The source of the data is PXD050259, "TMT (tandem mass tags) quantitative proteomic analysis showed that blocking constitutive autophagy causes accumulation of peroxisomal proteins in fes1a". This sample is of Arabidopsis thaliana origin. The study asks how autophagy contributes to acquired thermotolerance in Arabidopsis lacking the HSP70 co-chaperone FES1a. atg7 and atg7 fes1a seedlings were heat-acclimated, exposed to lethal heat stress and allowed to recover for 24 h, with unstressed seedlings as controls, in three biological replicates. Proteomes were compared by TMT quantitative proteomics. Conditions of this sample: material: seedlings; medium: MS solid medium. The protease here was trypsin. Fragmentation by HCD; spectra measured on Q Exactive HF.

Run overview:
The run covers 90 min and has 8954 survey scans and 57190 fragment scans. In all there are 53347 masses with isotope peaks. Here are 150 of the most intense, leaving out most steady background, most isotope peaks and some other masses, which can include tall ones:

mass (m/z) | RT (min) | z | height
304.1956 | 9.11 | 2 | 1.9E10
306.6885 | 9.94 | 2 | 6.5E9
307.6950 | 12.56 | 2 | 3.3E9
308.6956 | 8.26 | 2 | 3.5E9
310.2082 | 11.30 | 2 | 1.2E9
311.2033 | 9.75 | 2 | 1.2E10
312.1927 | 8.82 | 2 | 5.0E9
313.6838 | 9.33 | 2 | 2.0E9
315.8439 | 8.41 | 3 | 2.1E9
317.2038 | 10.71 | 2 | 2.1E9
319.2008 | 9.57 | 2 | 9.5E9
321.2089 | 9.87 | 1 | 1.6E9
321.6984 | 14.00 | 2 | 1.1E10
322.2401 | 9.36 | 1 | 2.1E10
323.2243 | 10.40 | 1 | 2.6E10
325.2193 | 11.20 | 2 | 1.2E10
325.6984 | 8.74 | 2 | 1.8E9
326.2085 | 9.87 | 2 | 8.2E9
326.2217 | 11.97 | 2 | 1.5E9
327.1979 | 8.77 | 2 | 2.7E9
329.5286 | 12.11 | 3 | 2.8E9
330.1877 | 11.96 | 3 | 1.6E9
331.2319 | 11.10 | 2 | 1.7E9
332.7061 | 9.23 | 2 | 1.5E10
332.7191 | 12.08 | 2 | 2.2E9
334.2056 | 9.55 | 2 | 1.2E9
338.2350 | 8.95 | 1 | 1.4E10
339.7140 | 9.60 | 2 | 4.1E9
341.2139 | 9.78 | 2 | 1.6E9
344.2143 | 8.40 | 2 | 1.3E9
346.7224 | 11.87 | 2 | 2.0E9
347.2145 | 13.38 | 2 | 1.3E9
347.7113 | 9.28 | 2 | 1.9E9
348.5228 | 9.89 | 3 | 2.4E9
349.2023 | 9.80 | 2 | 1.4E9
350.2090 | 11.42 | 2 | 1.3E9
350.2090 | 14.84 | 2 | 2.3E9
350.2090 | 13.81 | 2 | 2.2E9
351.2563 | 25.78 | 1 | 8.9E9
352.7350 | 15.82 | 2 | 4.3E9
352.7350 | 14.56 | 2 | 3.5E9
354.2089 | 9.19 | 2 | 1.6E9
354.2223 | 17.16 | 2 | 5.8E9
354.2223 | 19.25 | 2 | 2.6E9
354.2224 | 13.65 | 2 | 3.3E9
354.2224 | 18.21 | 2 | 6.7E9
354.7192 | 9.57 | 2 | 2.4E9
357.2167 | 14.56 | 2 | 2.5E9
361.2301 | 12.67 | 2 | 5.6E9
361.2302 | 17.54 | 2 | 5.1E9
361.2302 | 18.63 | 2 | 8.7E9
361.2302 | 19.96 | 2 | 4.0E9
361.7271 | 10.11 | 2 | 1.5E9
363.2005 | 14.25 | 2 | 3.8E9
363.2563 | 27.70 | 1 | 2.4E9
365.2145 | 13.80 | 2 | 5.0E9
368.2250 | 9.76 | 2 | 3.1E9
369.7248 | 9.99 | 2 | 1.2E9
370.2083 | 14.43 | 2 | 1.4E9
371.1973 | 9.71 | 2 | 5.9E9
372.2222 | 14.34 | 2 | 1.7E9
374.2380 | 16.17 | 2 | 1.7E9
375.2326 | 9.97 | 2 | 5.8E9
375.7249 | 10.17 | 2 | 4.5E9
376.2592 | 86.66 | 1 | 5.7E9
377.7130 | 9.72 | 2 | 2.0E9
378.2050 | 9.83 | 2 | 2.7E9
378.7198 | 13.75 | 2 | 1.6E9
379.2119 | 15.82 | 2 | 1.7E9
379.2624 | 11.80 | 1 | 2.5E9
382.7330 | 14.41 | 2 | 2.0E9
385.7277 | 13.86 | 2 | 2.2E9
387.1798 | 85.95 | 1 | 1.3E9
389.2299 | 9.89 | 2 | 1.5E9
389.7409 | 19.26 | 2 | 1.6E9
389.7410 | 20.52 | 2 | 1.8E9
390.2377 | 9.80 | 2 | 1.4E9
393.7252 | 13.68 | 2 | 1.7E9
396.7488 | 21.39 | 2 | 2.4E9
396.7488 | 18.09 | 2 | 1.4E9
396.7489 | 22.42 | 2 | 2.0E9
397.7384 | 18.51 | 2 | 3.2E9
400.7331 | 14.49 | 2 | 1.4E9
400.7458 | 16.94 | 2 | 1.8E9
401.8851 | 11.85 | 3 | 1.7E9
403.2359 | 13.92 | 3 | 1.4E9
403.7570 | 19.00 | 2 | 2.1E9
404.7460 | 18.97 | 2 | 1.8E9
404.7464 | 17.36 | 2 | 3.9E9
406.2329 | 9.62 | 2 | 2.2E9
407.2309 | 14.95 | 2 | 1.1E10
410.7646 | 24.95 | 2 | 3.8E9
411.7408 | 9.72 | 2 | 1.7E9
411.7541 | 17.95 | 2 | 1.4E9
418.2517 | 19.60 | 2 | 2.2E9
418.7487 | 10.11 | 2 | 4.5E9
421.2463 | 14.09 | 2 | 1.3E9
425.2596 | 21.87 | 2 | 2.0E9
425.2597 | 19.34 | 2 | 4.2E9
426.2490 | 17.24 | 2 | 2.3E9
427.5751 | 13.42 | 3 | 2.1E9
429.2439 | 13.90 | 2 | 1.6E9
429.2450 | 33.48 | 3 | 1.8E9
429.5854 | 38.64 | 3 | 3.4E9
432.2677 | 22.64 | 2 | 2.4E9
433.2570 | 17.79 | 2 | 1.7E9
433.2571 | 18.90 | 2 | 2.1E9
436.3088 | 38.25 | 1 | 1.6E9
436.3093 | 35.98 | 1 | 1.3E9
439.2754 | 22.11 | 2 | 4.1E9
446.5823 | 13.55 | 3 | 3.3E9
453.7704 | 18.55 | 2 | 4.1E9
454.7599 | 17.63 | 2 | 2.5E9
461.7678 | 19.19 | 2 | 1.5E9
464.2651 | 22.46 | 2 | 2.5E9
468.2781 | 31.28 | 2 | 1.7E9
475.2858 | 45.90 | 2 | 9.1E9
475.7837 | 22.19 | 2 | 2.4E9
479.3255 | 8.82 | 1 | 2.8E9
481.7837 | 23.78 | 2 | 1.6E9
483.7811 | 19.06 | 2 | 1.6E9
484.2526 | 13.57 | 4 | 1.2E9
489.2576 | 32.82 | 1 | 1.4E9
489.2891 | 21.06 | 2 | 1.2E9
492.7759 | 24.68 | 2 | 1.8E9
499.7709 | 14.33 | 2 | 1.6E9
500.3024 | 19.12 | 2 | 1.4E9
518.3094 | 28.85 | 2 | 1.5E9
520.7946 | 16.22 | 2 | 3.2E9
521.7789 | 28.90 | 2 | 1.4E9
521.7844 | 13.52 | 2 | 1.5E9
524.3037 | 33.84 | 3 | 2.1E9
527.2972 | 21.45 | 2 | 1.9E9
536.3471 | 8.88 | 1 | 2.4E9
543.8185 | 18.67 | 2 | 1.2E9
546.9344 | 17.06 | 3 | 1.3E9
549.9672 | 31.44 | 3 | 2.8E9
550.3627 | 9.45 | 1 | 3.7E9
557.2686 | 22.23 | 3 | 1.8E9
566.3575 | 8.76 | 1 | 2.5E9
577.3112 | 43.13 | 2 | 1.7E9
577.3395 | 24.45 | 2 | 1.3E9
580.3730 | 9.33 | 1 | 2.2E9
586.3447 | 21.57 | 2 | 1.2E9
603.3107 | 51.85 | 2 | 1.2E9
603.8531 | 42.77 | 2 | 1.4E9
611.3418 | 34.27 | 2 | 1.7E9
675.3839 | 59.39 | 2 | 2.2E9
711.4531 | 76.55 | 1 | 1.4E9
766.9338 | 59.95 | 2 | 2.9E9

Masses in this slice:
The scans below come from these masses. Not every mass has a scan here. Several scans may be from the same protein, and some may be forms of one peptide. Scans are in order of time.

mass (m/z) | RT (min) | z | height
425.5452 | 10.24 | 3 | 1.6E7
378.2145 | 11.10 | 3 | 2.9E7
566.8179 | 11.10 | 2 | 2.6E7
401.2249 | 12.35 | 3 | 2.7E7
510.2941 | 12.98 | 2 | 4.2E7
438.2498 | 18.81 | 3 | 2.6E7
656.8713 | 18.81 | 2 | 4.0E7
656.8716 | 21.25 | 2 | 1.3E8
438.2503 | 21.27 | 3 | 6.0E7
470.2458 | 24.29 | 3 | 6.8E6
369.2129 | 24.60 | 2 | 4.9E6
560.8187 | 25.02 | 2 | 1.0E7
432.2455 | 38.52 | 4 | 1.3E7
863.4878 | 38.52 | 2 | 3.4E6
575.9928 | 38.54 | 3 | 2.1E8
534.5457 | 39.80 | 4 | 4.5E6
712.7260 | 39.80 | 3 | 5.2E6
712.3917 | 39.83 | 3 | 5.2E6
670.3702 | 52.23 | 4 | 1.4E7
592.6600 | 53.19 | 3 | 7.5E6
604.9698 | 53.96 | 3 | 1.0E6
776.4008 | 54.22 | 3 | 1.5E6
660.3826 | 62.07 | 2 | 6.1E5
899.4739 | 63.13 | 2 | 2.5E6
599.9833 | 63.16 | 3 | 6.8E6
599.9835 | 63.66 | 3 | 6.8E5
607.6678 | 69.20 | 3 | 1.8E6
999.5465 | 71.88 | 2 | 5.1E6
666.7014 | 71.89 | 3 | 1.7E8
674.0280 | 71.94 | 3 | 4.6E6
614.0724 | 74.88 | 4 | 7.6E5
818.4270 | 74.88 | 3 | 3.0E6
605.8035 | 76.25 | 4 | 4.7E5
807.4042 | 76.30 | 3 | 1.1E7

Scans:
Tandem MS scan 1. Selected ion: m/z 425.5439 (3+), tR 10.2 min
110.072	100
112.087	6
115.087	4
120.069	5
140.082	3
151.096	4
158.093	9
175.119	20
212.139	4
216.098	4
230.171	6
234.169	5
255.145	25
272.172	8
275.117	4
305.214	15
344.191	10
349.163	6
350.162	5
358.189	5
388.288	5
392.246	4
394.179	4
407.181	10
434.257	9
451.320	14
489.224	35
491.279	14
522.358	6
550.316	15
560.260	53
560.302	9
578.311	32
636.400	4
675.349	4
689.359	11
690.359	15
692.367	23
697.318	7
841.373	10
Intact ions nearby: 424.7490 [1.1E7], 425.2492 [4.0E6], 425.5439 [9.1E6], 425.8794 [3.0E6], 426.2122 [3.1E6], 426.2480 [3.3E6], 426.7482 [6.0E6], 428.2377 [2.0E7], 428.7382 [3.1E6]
Sequence: [+304.2071]-EGSHAGC[+57.0215]PR - 0.90
Source protein: Uncharacterized protein At2g23480 (O80464)
Interpreted peaks:
y1	175.119
y2	272.172
y4	489.224
y5	560.260
y6	697.318
y6++	349.163
y8	841.373
b1	434.257
b2	491.279
b3	578.311
b4++	358.189
y1-NH3	158.093
y2-NH3	255.145
b3-H2O	560.302
a3	550.316
imm H	110.072
imm R-NH3	112.087
tag ion	305.214

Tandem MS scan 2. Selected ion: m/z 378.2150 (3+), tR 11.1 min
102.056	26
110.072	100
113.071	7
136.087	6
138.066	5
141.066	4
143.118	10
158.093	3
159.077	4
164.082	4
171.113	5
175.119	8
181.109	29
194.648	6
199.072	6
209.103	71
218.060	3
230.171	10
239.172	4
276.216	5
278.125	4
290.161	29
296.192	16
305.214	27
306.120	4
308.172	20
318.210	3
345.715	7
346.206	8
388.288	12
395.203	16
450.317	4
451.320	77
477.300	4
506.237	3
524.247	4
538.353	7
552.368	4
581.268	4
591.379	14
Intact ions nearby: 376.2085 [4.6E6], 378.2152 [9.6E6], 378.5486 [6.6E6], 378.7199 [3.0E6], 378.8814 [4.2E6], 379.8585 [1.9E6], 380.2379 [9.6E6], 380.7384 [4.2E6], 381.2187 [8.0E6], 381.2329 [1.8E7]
Sequence: HAVSEGTK[+304.2071] - 0.99
Source protein: Histone H2B.7 (At3g46030, Q9LZT0) (or a close relative)
Interpreted peaks:
y1	451.320
y2	552.368
b2	209.103
b3	308.172
b4	395.203
b5	524.247
b6	581.268
y3-H2O	591.379
y3-H2O++	296.192
b3-H2O	290.161
b5-H2O	506.237
a2	181.109
int GT-H2O	141.066
int AV-CO	143.118
int GT	159.077
int AV	171.113
imm E	102.056
imm H	110.072
tag ion	305.214

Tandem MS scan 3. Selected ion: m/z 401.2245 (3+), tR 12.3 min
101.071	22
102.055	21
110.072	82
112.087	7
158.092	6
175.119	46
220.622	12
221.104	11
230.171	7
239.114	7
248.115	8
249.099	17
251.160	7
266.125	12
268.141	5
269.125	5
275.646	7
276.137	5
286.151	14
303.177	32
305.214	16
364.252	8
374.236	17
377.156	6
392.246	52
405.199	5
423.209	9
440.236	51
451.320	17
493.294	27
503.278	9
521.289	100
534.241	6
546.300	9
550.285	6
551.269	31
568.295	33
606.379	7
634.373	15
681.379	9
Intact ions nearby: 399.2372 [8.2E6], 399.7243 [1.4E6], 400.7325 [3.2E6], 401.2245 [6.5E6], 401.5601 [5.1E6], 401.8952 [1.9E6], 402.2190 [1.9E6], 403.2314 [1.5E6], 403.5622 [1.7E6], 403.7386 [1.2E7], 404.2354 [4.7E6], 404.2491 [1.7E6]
Sequence: [+304.2071]-SEIQHQR - 0.99
Source protein: Alpha/beta-Hydrolases superfamily protein (At5g11910, A0A1P8BG34)
Interpreted peaks:
y1	175.119
y2	303.177
y3	440.236
y3++	220.622
y4	568.295
y5	681.379
b1	392.246
b2	521.289
b3	634.373
y1-NH3	158.092
y2-NH3	286.151
y3-NH3	423.209
y4-H2O	550.285
y4-NH3	551.269
y4-NH3++	276.137
b2-H2O	503.278
a1	364.252
a2	493.294
a3	606.379
int QH	266.125
imm Q	101.071
imm E	102.055
imm H	110.072
imm R-NH3	112.087
tag ion	305.214

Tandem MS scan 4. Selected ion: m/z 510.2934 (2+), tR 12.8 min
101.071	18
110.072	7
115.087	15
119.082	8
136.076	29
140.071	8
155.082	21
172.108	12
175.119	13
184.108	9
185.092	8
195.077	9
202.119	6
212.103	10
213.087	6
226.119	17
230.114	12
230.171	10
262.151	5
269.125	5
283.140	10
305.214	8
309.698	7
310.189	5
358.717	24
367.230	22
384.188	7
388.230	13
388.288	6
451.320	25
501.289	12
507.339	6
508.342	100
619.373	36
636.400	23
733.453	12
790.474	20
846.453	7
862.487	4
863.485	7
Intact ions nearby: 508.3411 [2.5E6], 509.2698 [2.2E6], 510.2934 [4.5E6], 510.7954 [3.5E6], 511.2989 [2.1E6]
Sequence: QTGPQGK[+304.2071] - 0.99
Source protein: Succinate--CoA ligase [ADP-forming] subunit beta, mitochondrial (At2g20420, O82662)
Interpreted peaks:
y1	451.320
y2	508.342
y3	636.400
y4	733.453
y4++	367.230
y5	790.474
b2	230.114
b4	384.188
y3-NH3	619.373
y4-NH3++	358.717
b2-H2O	212.103
b2-NH3	213.087
b3-H2O	269.125
a1	101.071
a2	202.119
parent-H2O++	501.289
int GP	155.082
int PQ	226.119
int GPQ	283.140
tag ion	305.214

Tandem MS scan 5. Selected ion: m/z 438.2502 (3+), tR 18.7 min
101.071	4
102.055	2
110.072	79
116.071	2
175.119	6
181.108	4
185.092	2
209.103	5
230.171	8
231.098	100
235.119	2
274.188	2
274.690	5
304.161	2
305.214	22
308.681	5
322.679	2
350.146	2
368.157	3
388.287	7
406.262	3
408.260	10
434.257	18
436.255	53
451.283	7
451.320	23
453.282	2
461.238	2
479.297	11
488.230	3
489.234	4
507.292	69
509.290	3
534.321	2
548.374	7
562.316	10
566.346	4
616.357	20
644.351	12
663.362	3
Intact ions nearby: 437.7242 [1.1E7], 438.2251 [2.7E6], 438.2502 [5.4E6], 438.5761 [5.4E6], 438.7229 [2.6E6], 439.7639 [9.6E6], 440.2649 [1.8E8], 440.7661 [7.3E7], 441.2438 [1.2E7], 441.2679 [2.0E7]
Sequence: [+304.2071]-EAGAGGDK[+304.2071] - 0.90
Source protein: Histone H2B.7 (At3g46030, Q9LZT0) (or a close relative)
Interpreted peaks:
y1	451.320
y2	566.346
b1	434.257
b3	562.316
y4-NH3	663.362
a1	406.262
a3	534.321
imm E	102.055
tag ion	305.214

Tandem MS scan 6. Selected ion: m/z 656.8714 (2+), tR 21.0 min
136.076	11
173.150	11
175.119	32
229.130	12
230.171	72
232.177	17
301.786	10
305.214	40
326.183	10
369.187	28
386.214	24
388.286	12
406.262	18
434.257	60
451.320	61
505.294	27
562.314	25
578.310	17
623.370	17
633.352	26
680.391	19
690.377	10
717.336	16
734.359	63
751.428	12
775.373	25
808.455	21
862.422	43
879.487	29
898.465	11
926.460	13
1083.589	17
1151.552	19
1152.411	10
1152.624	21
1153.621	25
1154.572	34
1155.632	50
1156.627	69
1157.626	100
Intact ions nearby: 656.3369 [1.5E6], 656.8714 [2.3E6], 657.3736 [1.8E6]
Same neutral mass as scan 5, in a different charge state, but 2 min later. Shared peaks include scan 5's b1, b3 and y1.
Sequence: [+304.2071]-EAGAGGDK[+304.2071] - 0.99
Source protein: Histone H2B.7 (At3g46030, Q9LZT0) (or a close relative)
Interpreted peaks:
y1	451.320
y3	623.370
y4	680.391
y5	751.428
y6	808.455
y7	879.487
b1	434.257
b2	505.294
b3	562.314
b4	633.352
b5	690.377
b7	862.422
a1	406.262
tag ion	305.214

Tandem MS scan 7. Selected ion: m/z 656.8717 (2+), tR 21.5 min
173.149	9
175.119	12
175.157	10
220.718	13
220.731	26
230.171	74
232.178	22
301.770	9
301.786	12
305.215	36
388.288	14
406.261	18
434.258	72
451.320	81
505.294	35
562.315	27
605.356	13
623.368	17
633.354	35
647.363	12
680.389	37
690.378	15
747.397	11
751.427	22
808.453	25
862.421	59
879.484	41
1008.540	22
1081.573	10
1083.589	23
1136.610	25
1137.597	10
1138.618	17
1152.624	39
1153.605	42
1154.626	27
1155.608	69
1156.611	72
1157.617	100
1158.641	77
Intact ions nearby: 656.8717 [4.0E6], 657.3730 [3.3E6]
The same neutral mass as scan 5, at another charge, but 3 min later. Shared peaks include scan 5's b1, b3 and y1.
Sequence: [+304.2071]-EAGAGGDK[+304.2071] - 0.99
Source protein: Histone H2B.7 (At3g46030, Q9LZT0) (or a close relative)
Interpreted peaks:
y1	451.320
y3	623.368
y4	680.389
y5	751.427
y6	808.453
y7	879.484
b1	434.258
b2	505.294
b3	562.315
b4	633.354
b5	690.378
b6	747.397
b7	862.421
y3-H2O	605.356
a1	406.261
tag ion	305.215

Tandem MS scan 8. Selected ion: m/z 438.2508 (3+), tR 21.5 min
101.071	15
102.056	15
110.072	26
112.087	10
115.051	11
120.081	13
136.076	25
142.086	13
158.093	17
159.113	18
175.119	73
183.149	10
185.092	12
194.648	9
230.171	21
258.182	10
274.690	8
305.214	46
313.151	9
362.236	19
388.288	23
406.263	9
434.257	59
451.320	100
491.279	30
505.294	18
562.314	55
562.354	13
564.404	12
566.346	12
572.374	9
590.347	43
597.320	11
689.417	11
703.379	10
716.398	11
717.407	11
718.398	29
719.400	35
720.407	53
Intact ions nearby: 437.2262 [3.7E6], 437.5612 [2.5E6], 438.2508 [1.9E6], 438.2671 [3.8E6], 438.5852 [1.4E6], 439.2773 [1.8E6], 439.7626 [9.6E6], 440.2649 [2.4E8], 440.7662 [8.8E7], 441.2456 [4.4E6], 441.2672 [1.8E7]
The same neutral mass as scan 7, at another charge and at about the same time. Shared peaks include that scan's b1, b2, b3 and y1.
Sequence: [+304.2071]-EAGAGGDK[+304.2071] - 0.99
Source protein: Histone H2B.7 (At3g46030, Q9LZT0) (or a close relative)
Interpreted peaks:
y1	451.320
y2	566.346
b1	434.257
b2	505.294
b3	562.314
a1	406.263
imm E	102.056
tag ion	305.214

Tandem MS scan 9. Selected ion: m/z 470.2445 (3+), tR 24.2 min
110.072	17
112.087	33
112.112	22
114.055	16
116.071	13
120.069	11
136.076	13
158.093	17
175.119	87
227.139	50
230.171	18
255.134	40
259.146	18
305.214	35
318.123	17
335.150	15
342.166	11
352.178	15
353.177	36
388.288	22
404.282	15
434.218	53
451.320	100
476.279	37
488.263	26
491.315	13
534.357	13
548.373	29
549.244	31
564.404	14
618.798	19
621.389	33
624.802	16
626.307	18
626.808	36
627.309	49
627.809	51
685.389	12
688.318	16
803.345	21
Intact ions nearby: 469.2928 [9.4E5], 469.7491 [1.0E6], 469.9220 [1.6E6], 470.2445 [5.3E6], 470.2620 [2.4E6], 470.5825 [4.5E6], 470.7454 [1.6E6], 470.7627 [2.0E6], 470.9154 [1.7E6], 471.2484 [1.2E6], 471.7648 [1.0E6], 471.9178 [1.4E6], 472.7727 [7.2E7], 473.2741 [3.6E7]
Sequence: [+304.2071]-GNLDRDVC[+57.0215]R - 0.90
Source protein: Endoribonuclease YBEY, chloroplastic (YBEY, Q8L5Z4)
Interpreted peaks:
y1	175.119
y2	335.150
y3	434.218
y4	549.244
y5++	353.177
b2	476.279
b6++	488.263
y1-NH3	158.093
y2-NH3	318.123
y5-NH3	688.318
y6-NH3	803.345
imm R-NH3	112.087
tag ion	305.214

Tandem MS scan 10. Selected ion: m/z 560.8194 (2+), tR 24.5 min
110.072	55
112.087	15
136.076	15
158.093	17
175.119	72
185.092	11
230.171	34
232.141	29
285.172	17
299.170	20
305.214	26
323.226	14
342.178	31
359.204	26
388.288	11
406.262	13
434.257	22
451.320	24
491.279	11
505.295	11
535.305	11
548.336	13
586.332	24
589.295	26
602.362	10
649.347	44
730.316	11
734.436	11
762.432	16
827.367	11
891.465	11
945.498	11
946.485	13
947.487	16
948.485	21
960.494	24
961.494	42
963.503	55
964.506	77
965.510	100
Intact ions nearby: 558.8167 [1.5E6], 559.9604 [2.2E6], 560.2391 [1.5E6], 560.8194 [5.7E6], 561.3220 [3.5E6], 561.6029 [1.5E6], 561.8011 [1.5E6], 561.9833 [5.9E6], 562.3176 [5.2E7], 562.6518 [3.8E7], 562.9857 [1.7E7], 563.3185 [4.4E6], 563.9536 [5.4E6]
Sequence: [+304.2071]-TENIPSR - 0.98
Source protein: RCC1-like domain-containing protein (At3g02510, A0A654F3G4)
Interpreted peaks:
y1	175.119
y3	359.204
y5	586.332
b1	406.262
b2	535.305
b3	649.347
b4	762.432
y1-NH3	158.093
y3-NH3	342.178
a4	734.436
imm R-NH3	112.087
tag ion	305.214

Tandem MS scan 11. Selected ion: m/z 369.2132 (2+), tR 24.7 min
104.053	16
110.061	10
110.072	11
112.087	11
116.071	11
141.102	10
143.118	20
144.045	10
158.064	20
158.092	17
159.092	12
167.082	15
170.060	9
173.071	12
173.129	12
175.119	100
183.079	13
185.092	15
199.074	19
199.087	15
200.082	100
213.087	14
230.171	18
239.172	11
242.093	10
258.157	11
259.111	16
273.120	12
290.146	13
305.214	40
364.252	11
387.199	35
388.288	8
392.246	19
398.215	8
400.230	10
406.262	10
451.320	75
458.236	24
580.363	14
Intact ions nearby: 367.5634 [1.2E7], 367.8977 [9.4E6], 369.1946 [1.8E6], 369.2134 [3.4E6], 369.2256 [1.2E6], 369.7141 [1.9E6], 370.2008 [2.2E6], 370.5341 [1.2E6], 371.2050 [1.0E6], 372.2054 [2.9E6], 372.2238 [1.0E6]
Sequence: none found

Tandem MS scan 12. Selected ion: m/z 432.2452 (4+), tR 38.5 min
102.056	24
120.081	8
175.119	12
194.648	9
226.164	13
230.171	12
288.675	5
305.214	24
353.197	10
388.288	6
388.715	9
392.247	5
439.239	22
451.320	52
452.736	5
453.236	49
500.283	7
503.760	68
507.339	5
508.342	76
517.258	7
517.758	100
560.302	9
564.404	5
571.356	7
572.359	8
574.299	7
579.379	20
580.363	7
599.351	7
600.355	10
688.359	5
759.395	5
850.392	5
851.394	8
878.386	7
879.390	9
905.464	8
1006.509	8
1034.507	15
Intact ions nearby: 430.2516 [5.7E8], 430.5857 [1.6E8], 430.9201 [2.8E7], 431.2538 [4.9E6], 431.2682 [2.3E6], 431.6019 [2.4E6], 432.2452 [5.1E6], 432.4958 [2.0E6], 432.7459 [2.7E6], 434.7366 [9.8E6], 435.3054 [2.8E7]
Sequence: [+304.2071]-RDEAEEIAGK[+304.2071] - 0.99
Source protein: Succinate--CoA ligase [ADP-forming] subunit beta, mitochondrial (At2g20420, O82662)
Interpreted peaks:
y1	451.320
y1++	226.164
y2	508.342
y3	579.379
b2++	288.675
b3++	353.197
b4++	388.715
b5	905.464
b5++	453.236
b6	1034.507
b6++	517.758
b7++	574.299
b3-NH3	688.359
b4-NH3	759.395
a6	1006.509
imm E	102.056
tag ion	305.214

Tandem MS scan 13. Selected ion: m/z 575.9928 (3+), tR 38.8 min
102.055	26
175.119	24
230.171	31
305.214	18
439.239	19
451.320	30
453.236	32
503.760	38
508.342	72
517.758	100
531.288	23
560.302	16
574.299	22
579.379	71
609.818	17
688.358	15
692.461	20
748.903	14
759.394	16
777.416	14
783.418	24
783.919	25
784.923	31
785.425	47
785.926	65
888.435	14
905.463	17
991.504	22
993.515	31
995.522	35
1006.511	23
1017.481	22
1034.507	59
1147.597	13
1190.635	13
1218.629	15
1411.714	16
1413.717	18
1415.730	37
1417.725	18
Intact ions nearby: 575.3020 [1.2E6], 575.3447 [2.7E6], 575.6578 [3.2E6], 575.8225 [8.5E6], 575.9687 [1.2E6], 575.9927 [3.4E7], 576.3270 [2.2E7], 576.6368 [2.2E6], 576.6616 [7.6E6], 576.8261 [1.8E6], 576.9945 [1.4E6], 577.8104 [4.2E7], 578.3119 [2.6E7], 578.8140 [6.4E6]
The same neutral mass as scan 12, in a different charge state and at about the same time. Shared peaks include scan 12's b5, b5++, b6, b6++, b7++, y1, y2 and y3.
Sequence: [+304.2071]-RDEAEEIAGK[+304.2071] - 0.99
Source protein: Succinate--CoA ligase [ADP-forming] subunit beta, mitochondrial (At2g20420, O82662)
Interpreted peaks:
y1	451.320
y2	508.342
y3	579.379
y4	692.461
b5	905.463
b5++	453.236
b6	1034.507
b6++	517.758
b7	1147.597
b7++	574.299
b8	1218.629
b8++	609.818
b3-NH3	688.358
b4-NH3	759.394
b5-NH3	888.435
b6-NH3	1017.481
a6	1006.511
a8	1190.635
imm E	102.055
tag ion	305.214

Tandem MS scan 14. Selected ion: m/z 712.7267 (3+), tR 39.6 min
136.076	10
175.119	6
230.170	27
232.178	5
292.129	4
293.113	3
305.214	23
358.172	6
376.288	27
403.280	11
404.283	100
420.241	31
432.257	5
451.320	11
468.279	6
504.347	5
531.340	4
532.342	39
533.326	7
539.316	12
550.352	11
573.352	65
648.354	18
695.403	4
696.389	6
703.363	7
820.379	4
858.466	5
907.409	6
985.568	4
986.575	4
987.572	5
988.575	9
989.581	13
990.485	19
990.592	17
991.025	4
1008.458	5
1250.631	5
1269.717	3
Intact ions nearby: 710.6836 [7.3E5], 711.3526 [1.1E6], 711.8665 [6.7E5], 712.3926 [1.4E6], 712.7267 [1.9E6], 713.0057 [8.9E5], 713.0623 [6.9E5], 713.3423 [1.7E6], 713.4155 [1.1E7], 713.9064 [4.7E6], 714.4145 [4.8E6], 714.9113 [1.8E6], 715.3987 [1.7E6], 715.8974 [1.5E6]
Sequence: [+304.2071]-DPTQEDPREVAAAK[+304.2071] at M+1 - 0.60
Source protein: Succinate--CoA ligase [ADP-forming] subunit beta, mitochondrial (At2g20420, O82662), if the peptide is right
Interpreted peaks:
y1	451.320
y8++	573.352
y13++	858.466
b1	420.241
y2-H2O	504.347
tag ion	305.214

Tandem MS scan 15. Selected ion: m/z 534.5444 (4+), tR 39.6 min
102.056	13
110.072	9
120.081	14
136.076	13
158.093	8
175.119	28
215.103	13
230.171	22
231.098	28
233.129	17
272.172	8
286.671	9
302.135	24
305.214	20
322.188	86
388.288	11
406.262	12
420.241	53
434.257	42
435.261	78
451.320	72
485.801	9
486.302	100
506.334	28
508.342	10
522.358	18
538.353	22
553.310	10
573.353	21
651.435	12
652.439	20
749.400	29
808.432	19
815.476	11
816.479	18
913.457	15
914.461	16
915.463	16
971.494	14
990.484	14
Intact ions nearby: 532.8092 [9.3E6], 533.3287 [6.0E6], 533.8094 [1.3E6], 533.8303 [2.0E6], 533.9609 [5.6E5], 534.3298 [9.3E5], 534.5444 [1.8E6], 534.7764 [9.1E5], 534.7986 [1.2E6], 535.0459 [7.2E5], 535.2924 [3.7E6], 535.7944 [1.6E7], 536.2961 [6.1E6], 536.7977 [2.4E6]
Sequence: [+304.2071]-DPTQEDPREVAAAK[+304.2071] - 0.90
Source protein: Succinate--CoA ligase [ADP-forming] subunit beta, mitochondrial (At2g20420, O82662)
Interpreted peaks:
y1	451.320
y2	522.358
y8++	573.353
b1	420.241
imm E	102.056
tag ion	305.214

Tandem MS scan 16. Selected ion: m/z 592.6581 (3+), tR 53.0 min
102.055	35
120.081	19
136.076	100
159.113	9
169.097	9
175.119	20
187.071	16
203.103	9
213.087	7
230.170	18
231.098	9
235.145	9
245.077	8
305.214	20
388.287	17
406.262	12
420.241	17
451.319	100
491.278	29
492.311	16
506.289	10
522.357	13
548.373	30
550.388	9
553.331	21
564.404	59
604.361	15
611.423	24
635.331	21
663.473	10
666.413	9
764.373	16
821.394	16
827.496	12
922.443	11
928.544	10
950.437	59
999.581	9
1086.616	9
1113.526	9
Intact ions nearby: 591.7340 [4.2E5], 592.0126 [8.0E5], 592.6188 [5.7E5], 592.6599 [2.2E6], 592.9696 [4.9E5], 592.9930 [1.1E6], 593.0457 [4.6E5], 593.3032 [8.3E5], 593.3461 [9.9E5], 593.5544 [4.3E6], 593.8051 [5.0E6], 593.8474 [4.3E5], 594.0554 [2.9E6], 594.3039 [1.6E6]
Sequence: [+304.2071]-SNEEGEYVLK[+304.2071] - 0.99
Source protein: Serine/threonine-protein kinase STN7, chloroplastic (STN7, Q9S713)
Interpreted peaks:
y1	451.319
y2	564.404
y3	663.473
b2	506.289
b3	635.331
b4	764.373
b5	821.394
b6	950.437
a6	922.443
int EG	187.071
imm E	102.055
imm Y	136.076
tag ion	305.214

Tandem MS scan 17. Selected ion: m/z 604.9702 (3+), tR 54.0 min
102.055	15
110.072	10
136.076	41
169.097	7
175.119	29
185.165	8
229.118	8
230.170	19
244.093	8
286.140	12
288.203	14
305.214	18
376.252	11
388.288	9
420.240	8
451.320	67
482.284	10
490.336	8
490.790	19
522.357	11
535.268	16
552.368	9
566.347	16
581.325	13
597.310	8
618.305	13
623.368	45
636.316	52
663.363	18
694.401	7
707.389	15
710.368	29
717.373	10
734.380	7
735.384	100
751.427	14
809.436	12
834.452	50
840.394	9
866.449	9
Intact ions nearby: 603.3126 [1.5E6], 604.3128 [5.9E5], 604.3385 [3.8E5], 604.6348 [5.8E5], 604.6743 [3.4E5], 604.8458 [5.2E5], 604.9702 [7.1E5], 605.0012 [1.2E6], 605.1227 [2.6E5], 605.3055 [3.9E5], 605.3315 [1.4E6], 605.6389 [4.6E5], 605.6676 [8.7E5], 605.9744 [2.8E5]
Sequence: [+304.2071]-FEEVYNEDVHAR at M+1 - 0.99
Source protein: Uncharacterized protein At2g23480 (O80464)
Interpreted peaks:
y1	175.119
y4	482.284
y5	597.310
y7	840.394
b2	581.325
b3	710.368
b4	809.436
imm E	102.055
imm H	110.072
imm Y	136.076
tag ion	305.214

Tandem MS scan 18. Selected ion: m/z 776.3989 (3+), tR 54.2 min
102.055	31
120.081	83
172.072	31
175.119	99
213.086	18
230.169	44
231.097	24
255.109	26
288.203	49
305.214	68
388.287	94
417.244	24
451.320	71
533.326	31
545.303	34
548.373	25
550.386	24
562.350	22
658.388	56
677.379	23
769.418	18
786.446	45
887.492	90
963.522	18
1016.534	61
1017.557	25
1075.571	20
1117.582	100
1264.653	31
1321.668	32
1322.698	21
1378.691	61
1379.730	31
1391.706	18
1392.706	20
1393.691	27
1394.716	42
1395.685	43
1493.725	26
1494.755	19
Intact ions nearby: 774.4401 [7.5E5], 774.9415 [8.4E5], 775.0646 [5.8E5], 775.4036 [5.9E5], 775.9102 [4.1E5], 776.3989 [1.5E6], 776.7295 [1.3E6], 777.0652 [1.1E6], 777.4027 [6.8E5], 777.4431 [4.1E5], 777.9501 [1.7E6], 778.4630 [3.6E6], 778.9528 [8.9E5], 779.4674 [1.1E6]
Sequence: NGTEK[+304.2071]DGGFTETQLQELR - 0.99
Source protein: Serine/threonine-protein kinase STN7, chloroplastic (STN7, Q9S713)
Interpreted peaks:
y1	175.119
y2	288.203
y3	417.244
y4	545.303
y5	658.388
y6	786.446
y7	887.492
y8	1016.534
y9	1117.582
y10	1264.653
y11	1321.668
y12	1378.691
y13	1493.725
y14++	963.522
b2	172.072
y6-NH3	769.418
b3-H2O	255.109
int TE-H2O	213.086
int TE	231.097
int EK[+304.2071]	562.350
int EK[+304.2071]D	677.379
imm E	102.055
imm F	120.081
tag ion	305.214

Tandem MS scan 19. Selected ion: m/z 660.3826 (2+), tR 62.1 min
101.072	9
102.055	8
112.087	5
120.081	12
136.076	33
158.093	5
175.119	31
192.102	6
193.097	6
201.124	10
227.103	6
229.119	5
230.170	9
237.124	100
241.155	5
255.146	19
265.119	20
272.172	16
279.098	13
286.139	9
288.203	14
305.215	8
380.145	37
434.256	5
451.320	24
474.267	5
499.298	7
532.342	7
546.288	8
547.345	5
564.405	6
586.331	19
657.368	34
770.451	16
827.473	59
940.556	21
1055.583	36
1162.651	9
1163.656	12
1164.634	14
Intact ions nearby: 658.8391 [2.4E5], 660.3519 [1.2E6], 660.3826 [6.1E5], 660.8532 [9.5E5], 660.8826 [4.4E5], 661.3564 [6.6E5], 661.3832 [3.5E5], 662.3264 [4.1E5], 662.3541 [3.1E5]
Sequence: no reliable match

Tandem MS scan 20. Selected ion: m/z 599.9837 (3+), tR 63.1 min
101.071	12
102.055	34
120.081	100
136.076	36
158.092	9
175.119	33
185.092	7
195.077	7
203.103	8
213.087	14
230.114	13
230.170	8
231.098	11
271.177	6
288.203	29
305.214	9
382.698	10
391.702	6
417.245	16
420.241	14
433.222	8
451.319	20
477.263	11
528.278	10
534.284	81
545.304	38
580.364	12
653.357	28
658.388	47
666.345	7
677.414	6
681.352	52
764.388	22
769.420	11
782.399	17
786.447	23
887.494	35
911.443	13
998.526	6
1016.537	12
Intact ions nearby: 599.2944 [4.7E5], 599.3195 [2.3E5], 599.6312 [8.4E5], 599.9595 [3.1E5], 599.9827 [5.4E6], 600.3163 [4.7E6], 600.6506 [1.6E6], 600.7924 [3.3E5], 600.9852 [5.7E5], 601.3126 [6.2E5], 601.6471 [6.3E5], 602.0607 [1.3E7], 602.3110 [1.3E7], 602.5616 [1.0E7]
Compared with scan 18, the neutral mass is about 529.25 Da lighter. Recurring here: scan 18's y1, y2, y3, y4, y5, y6, y7 and y8.
Sequence: [+304.2071]-DGGFTETQLQELR - 0.99
Source protein: Serine/threonine-protein kinase STN7, chloroplastic (STN7, Q9S713)
Interpreted peaks:
y1	175.119
y2	288.203
y3	417.245
y4	545.304
y5	658.388
y6	786.447
y7	887.494
y8	1016.537
b1	420.241
b2	477.263
b3	534.284
b4	681.352
b5	782.399
b6	911.443
y1-NH3	158.092
y2-NH3	271.177
y4-NH3	528.278
y6-NH3	769.420
y8-H2O	998.526
b5-H2O	764.388
a4	653.357
int TE-CO	203.103
int TE-H2O	213.087
int TQ	230.114
int TE	231.098
imm Q	101.071
imm E	102.055
imm F	120.081
tag ion	305.214

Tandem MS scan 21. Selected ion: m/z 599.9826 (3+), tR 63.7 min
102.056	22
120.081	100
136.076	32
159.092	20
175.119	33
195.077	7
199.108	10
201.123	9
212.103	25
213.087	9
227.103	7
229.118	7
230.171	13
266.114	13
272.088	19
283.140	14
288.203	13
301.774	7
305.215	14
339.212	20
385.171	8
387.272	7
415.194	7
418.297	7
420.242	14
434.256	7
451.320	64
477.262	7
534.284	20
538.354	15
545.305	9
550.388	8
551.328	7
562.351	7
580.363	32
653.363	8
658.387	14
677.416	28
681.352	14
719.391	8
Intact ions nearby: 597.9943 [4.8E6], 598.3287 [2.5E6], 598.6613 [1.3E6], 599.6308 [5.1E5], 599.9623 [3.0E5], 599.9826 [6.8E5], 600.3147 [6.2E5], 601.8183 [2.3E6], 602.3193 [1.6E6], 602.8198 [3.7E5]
Same precursor as scan 20. Shared peaks include that scan's b1, b2, b3, b4, y1, y2, y4 and y5.
Sequence: [+304.2071]-DGGFTETQLQELR - 0.99
Source protein: Serine/threonine-protein kinase STN7, chloroplastic (STN7, Q9S713)
Interpreted peaks:
y1	175.119
y2	288.203
y4	545.305
y5	658.387
b1	420.242
b2	477.262
b3	534.284
b4	681.352
imm E	102.056
imm F	120.081
tag ion	305.215

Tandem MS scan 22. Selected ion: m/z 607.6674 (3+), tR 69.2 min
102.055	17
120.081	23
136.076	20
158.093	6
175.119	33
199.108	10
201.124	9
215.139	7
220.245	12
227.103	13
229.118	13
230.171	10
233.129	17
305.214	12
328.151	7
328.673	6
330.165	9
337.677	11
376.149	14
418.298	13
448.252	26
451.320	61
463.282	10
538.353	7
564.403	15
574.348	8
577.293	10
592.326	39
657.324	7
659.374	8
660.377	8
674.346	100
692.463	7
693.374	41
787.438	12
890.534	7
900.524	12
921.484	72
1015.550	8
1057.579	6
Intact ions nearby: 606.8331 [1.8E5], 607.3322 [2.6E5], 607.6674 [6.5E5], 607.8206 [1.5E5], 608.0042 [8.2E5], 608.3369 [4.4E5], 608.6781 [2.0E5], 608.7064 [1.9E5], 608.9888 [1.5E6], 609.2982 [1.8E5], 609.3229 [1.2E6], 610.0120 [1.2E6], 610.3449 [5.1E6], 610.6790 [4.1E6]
Sequence: [+304.2071]-GTETIDLLPETATR - 0.99
Source protein: hypothetical protein (AT9943_LOCUS3398, A0A7G2DWB9)
Interpreted peaks:
y1	175.119
y4	448.252
y5	577.293
y6	674.346
y6++	337.677
y7	787.438
y9	1015.550
b2	463.282
b3	592.326
b4	693.374
b6	921.484
y1-NH3	158.093
y6-NH3	657.324
y6-H2O++	328.673
int PE-CO	199.108
int ID-CO	201.124
int TI	215.139
int PE	227.103
int ID	229.118
int PET	328.151
int TID	330.165
imm E	102.055
tag ion	305.214

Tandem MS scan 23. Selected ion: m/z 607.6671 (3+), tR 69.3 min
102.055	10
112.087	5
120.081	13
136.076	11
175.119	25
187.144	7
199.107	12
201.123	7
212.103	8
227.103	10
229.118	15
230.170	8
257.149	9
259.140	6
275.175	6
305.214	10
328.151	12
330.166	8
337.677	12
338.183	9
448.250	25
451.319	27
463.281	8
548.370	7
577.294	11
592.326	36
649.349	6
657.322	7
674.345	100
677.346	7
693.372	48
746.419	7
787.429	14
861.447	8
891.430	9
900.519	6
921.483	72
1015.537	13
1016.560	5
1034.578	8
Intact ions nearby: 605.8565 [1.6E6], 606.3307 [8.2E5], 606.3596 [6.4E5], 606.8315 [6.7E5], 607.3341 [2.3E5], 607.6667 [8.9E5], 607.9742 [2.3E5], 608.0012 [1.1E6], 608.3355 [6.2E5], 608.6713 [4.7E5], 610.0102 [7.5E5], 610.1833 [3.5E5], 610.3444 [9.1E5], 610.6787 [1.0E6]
Same precursor as scan 22 and at about the same time. Shared peaks include scan 22's b6, y1, y4, y5, y6, y6++, y7 and y9.
Sequence: [+304.2071]-GTETIDLLPETATR - 0.99
Source protein: hypothetical protein (AT9943_LOCUS3398, A0A7G2DWB9)
Interpreted peaks:
y1	175.119
y4	448.250
y5	577.294
y6	674.345
y6++	337.677
y7	787.429
y8	900.519
y9	1015.537
b2	463.281
b3	592.326
b4	693.372
b6	921.483
y2-NH3	259.140
y6-NH3	657.322
b7-H2O	1016.560
int PE-CO	199.107
int ID-CO	201.123
int PE	227.103
int ID	229.118
int PET	328.151
int TID	330.166
imm E	102.055
imm R-NH3	112.087
tag ion	305.214

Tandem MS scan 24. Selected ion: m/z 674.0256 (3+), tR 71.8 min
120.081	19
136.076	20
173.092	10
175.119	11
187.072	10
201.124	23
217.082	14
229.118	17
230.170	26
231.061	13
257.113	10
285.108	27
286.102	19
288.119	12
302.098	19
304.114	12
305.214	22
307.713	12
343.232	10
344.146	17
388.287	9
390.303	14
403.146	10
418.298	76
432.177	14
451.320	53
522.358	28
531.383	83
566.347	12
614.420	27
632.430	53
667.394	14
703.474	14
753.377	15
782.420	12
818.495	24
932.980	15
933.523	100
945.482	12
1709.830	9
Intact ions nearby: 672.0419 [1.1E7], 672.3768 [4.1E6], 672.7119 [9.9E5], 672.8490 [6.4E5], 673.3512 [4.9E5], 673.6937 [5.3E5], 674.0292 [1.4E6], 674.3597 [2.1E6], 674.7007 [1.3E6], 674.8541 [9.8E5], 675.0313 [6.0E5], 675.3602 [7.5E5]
Sequence: [+304.2071]-LITADDLDDAAEK[+304.2071] with a sodium ion in place of a proton (+21.982 Da) (unlocalised) - 0.90
Source protein: Succinate--CoA ligase [ADP-forming] subunit beta, mitochondrial (At2g20420, O82662)
Interpreted peaks:
y1	451.320
b1	418.298
b2	531.383
b3	632.430
b4	703.474
b5	818.495
b6	933.523
b3-H2O	614.420
a1	390.303
int TA	173.092
int AD	187.072
int DL-CO	201.124
int DL	229.118
int DD	231.061
int TAD	288.119
int ADD	302.098
int DDL	344.146
int TADD	403.146
tag ion	305.214

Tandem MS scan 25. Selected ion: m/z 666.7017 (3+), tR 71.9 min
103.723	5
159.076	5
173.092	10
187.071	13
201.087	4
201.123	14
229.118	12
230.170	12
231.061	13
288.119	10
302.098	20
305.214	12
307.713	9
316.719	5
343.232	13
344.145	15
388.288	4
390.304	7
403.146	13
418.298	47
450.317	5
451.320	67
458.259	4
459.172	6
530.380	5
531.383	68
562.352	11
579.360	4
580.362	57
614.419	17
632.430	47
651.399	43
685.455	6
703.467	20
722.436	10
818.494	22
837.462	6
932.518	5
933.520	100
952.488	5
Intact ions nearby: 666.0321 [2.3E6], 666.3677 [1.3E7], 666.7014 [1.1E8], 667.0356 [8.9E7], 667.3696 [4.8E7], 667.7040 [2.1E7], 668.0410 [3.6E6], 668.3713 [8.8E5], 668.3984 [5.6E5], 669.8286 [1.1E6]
Compared with scan 24, the neutral mass is about 21.97 Da lighter. The peaks in common include scan 24's b1, b2, b3, b4, b5, b6 and y1.
Sequence: [+304.2071]-LITADDLDDAAEK[+304.2071] - 0.99
Source protein: Succinate--CoA ligase [ADP-forming] subunit beta, mitochondrial (At2g20420, O82662)
Interpreted peaks:
y1	451.320
y2	580.362
y3	651.399
y4	722.436
y5	837.462
y6	952.488
b1	418.298
b2	531.383
b3	632.430
b4	703.467
b5	818.494
b6	933.520
y2-H2O	562.352
b3-H2O	614.419
b4-H2O	685.455
a1	390.304
int AD-CO	159.076
int TA	173.092
int AD	187.071
int AE	201.087
int DL-CO	201.123
int DL	229.118
int DD	231.061
int TAD	288.119
int ADD	302.098
int DDL	344.145
int TADD	403.146
int DDLD	459.172
tag ion	305.214

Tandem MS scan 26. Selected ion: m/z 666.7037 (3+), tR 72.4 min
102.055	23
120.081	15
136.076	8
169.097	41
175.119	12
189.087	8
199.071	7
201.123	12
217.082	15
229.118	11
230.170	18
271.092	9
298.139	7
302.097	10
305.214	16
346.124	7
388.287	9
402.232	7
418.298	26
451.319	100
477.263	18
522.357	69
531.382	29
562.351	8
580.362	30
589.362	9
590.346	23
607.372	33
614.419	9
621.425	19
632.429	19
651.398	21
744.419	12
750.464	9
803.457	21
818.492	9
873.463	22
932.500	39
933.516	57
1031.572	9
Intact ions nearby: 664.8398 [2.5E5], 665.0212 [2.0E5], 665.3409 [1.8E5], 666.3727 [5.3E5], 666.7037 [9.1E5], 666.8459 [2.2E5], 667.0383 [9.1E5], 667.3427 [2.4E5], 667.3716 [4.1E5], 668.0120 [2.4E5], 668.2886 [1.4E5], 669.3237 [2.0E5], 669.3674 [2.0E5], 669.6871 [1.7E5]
The same precursor as scan 25. Recurring here: scan 25's b1, b2, b3, b5, b6, y1, y2 and y3.
Sequence: [+304.2071]-LITADDLDDAAEK[+304.2071] - 0.99
Source protein: Succinate--CoA ligase [ADP-forming] subunit beta, mitochondrial (At2g20420, O82662)
Interpreted peaks:
y1	451.319
y2	580.362
y3	651.398
b1	418.298
b2	531.382
b3	632.429
b5	818.492
b6	933.516
y2-H2O	562.351
b3-H2O	614.419
int ADD	302.097
imm E	102.055
tag ion	305.214

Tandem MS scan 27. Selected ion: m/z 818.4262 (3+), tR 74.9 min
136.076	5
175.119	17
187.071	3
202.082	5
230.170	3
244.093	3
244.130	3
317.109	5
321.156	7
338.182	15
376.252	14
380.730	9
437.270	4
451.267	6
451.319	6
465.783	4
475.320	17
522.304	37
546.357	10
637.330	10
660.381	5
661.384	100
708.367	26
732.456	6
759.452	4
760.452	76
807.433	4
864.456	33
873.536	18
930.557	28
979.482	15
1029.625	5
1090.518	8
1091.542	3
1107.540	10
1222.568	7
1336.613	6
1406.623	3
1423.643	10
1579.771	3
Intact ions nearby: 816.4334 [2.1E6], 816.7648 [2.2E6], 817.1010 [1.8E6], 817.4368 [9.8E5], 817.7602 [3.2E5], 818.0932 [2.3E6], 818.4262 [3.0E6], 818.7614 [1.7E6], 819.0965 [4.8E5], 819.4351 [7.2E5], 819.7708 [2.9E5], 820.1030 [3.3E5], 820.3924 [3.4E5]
Sequence: [+304.2071]-AVADVIGVSNDQDGVADAIYR at M+1 - 0.99
Source protein: Endoribonuclease YBEY, chloroplastic (YBEY, Q8L5Z4)
Interpreted peaks:
y1	175.119
y2	338.182
y3	451.267
y4	522.304
y5	637.330
y6	708.367
y7	807.433
y8	864.456
y9	979.482
y10	1107.540
y11	1222.568
y12	1336.613
y13	1423.643
b1	376.252
b2	475.320
b3	546.357
b4	661.384
b5	760.452
b6	873.536
b7	930.557
b8	1029.625
y2-NH3	321.156
y10-NH3	1090.518
y13-NH3	1406.623
a5	732.456
int AD	187.071
int SN	202.082
int DQ	244.093
int GVS	244.130
int SND	317.109
imm Y	136.076

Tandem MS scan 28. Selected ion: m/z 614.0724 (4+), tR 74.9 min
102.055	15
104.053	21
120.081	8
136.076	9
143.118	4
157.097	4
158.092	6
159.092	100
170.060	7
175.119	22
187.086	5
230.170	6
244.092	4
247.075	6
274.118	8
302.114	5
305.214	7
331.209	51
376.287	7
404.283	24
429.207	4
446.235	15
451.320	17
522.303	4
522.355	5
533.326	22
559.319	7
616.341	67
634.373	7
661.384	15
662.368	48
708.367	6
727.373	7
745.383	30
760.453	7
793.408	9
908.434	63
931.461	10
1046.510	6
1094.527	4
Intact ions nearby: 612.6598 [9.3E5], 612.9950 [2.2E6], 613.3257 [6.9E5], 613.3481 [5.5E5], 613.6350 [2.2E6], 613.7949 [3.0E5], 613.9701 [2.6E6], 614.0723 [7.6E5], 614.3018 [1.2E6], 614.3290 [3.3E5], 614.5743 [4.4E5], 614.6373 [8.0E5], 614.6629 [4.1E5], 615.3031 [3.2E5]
Sequence: [+304.2071]-AVADVIGVSNDQDGVADAIYR at M+1 - 0.85
Source protein: Endoribonuclease YBEY, chloroplastic (YBEY, Q8L5Z4)
Interpreted peaks:
y1	175.119
y4	522.303
y6	708.367
b4	661.384
b5	760.453
y1-NH3	158.092
imm Y	136.076
tag ion	305.214

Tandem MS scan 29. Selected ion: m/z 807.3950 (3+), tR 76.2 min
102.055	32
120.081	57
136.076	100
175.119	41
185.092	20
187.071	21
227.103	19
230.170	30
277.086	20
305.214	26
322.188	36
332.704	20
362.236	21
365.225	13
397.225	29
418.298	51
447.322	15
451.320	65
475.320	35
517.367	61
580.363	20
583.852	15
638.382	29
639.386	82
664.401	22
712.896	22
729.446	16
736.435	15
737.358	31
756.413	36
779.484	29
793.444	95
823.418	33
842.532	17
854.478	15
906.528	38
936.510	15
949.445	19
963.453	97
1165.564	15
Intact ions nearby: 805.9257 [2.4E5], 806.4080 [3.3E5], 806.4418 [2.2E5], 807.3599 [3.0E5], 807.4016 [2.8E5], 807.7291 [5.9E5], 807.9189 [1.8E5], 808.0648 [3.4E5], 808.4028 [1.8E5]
Sequence: [+304.2071]-IVM[+15.9949]ELYADTTPETAENFR - 0.90
Source protein: Peptidyl-prolyl cis-trans isomerase CYP19-1 (CYP19-1, Q38900)
Interpreted peaks:
y1	175.119
y2	322.188
y6	737.358
y8	963.453
b1	418.298
b2	517.367
b3	664.401
b4	793.444
b5	906.528
b4-CH4SO	729.446
b5-CH4SO	842.532
int AD	187.071
int PE	227.103
int M[+15.9949]E	277.086
imm E	102.055
imm F	120.081
imm Y	136.076
tag ion	305.214

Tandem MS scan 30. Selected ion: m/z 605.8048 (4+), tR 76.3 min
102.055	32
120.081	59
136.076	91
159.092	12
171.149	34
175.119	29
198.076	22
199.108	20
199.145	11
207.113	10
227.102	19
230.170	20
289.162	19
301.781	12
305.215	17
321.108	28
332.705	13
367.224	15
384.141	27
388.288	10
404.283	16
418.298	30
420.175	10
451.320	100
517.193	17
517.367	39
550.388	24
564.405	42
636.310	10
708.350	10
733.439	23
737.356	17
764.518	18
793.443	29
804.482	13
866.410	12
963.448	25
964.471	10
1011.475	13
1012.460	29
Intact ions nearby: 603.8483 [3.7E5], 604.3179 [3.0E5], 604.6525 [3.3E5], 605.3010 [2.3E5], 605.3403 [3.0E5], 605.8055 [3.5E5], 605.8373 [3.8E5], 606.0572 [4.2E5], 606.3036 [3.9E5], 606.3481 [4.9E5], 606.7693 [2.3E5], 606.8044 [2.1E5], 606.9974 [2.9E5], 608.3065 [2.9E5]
The same neutral mass as scan 29, in a different charge state and at about the same time. The peaks in common include that scan's b1, b2, b4, y1, y6 and y8.
Sequence: [+304.2071]-IVM[+15.9949]ELYADTTPETAENFR - 0.90
Source protein: Peptidyl-prolyl cis-trans isomerase CYP19-1 (CYP19-1, Q38900)
Interpreted peaks:
y1	175.119
y5	636.310
y6	737.356
y8	963.448
b1	418.298
b2	517.367
b4	793.443
imm E	102.055
imm F	120.081
imm Y	136.076
tag ion	305.215

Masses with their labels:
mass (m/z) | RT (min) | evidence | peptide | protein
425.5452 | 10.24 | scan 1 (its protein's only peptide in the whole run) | [+304.2071]-EGSHAGC[+57.0215]PR | Uncharacterized protein At2g23480 (O80464) (rests on one peptide)
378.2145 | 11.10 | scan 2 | HAVSEGTK[+304.2071] | At3g46030 (or a close relative)
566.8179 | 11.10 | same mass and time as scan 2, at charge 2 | HAVSEGTK[+304.2071] | At3g46030 (or a close relative)
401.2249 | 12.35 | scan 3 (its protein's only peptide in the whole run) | [+304.2071]-SEIQHQR | Alpha/beta-Hydrolases superfamily protein (A0A1P8BG34) (rests on one peptide)
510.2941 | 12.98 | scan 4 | QTGPQGK[+304.2071] | At2g20420
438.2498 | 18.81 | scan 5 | [+304.2071]-EAGAGGDK[+304.2071] | At3g46030 (or a close relative)
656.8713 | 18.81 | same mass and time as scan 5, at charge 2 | [+304.2071]-EAGAGGDK[+304.2071] | At3g46030 (or a close relative)
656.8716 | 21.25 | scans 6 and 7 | [+304.2071]-EAGAGGDK[+304.2071] | At3g46030 (or a close relative)
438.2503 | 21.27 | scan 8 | [+304.2071]-EAGAGGDK[+304.2071] | At3g46030 (or a close relative)
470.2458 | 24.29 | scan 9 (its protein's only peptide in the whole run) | [+304.2071]-GNLDRDVC[+57.0215]R | YBEY (rests on one peptide)
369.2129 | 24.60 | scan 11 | no label | -
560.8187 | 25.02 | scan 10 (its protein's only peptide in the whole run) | [+304.2071]-TENIPSR | RCC1-like domain-containing protein (A0A654F3G4) (rests on one peptide)
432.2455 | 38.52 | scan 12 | [+304.2071]-RDEAEEIAGK[+304.2071] | At2g20420
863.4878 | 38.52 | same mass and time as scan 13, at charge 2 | [+304.2071]-RDEAEEIAGK[+304.2071] | At2g20420
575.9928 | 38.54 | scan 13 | [+304.2071]-RDEAEEIAGK[+304.2071] | At2g20420
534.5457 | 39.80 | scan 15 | [+304.2071]-DPTQEDPREVAAAK[+304.2071] | At2g20420
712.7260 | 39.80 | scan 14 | [+304.2071]-DPTQEDPREVAAAK[+304.2071] at M+1 (uncertain) | At2g20420, if the peptide is right
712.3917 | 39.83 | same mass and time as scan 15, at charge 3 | [+304.2071]-DPTQEDPREVAAAK[+304.2071] | At2g20420
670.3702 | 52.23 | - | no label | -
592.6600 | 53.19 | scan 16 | [+304.2071]-SNEEGEYVLK[+304.2071] | STN7
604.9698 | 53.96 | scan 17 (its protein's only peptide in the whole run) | [+304.2071]-FEEVYNEDVHAR at M+1 | Uncharacterized protein At2g23480 (O80464) (rests on one peptide)
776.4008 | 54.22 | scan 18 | NGTEK[+304.2071]DGGFTETQLQELR | STN7
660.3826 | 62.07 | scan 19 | no label | -
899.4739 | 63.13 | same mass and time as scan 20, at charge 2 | [+304.2071]-DGGFTETQLQELR | STN7
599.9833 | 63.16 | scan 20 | [+304.2071]-DGGFTETQLQELR | STN7
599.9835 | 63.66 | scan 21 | [+304.2071]-DGGFTETQLQELR | STN7
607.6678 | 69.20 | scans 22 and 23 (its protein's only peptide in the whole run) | [+304.2071]-GTETIDLLPETATR | hypothetical protein (A0A7G2DWB9) (rests on one peptide)
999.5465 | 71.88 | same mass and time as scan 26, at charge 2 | [+304.2071]-LITADDLDDAAEK[+304.2071] | At2g20420
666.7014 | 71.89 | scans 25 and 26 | [+304.2071]-LITADDLDDAAEK[+304.2071] | At2g20420
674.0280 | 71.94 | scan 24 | [+304.2071]-LITADDLDDAAEK[+304.2071] with a sodium ion in place of a proton (+21.982 Da) (unlocalised) | At2g20420
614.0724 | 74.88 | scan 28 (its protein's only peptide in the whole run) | [+304.2071]-AVADVIGVSNDQDGVADAIYR at M+1 | YBEY (rests on one peptide)
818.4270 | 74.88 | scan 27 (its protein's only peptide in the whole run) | [+304.2071]-AVADVIGVSNDQDGVADAIYR at M+1 | YBEY (rests on one peptide)
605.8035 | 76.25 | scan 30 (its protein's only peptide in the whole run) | [+304.2071]-IVM[+15.9949]ELYADTTPETAENFR | CYP19-1 (rests on one peptide)
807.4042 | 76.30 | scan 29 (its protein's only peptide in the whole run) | [+304.2071]-IVM[+15.9949]ELYADTTPETAENFR | CYP19-1 (rests on one peptide)

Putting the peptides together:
- Scans 1 and 17: 2 peptides of Uncharacterized protein At2g23480 (O80464). These scans cover residues 539-547 and 622-633 of its 705 residues.
- Scans 2, 5, 6, 7 and 8: 2 peptides of Histone H2B.7 (At3g46030, Q9LZT0). These scans cover residues 39-46 and 130-137 of its 145 residues. Each could also come from a close relative.
- Scans 4, 12, 13, 15, 24, 25 and 26: 4 peptides of Succinate--CoA ligase [ADP-forming] subunit beta, mitochondrial (At2g20420, O82662). These scans cover residues 100-109, 119-125, 268-281 and 402-414 of its 421 residues. Scan 14 may belong here too.
- Scans 9, 27 and 28: 2 peptides of Endoribonuclease YBEY, chloroplastic (YBEY, Q8L5Z4). These scans cover residues 400-408 and 561-581 of its 584 residues.
- Scans 16, 18, 20 and 21: 3 peptides of Serine/threonine-protein kinase STN7, chloroplastic (STN7, Q9S713). These scans cover residues 158-167 and 492-509 of its 562 residues.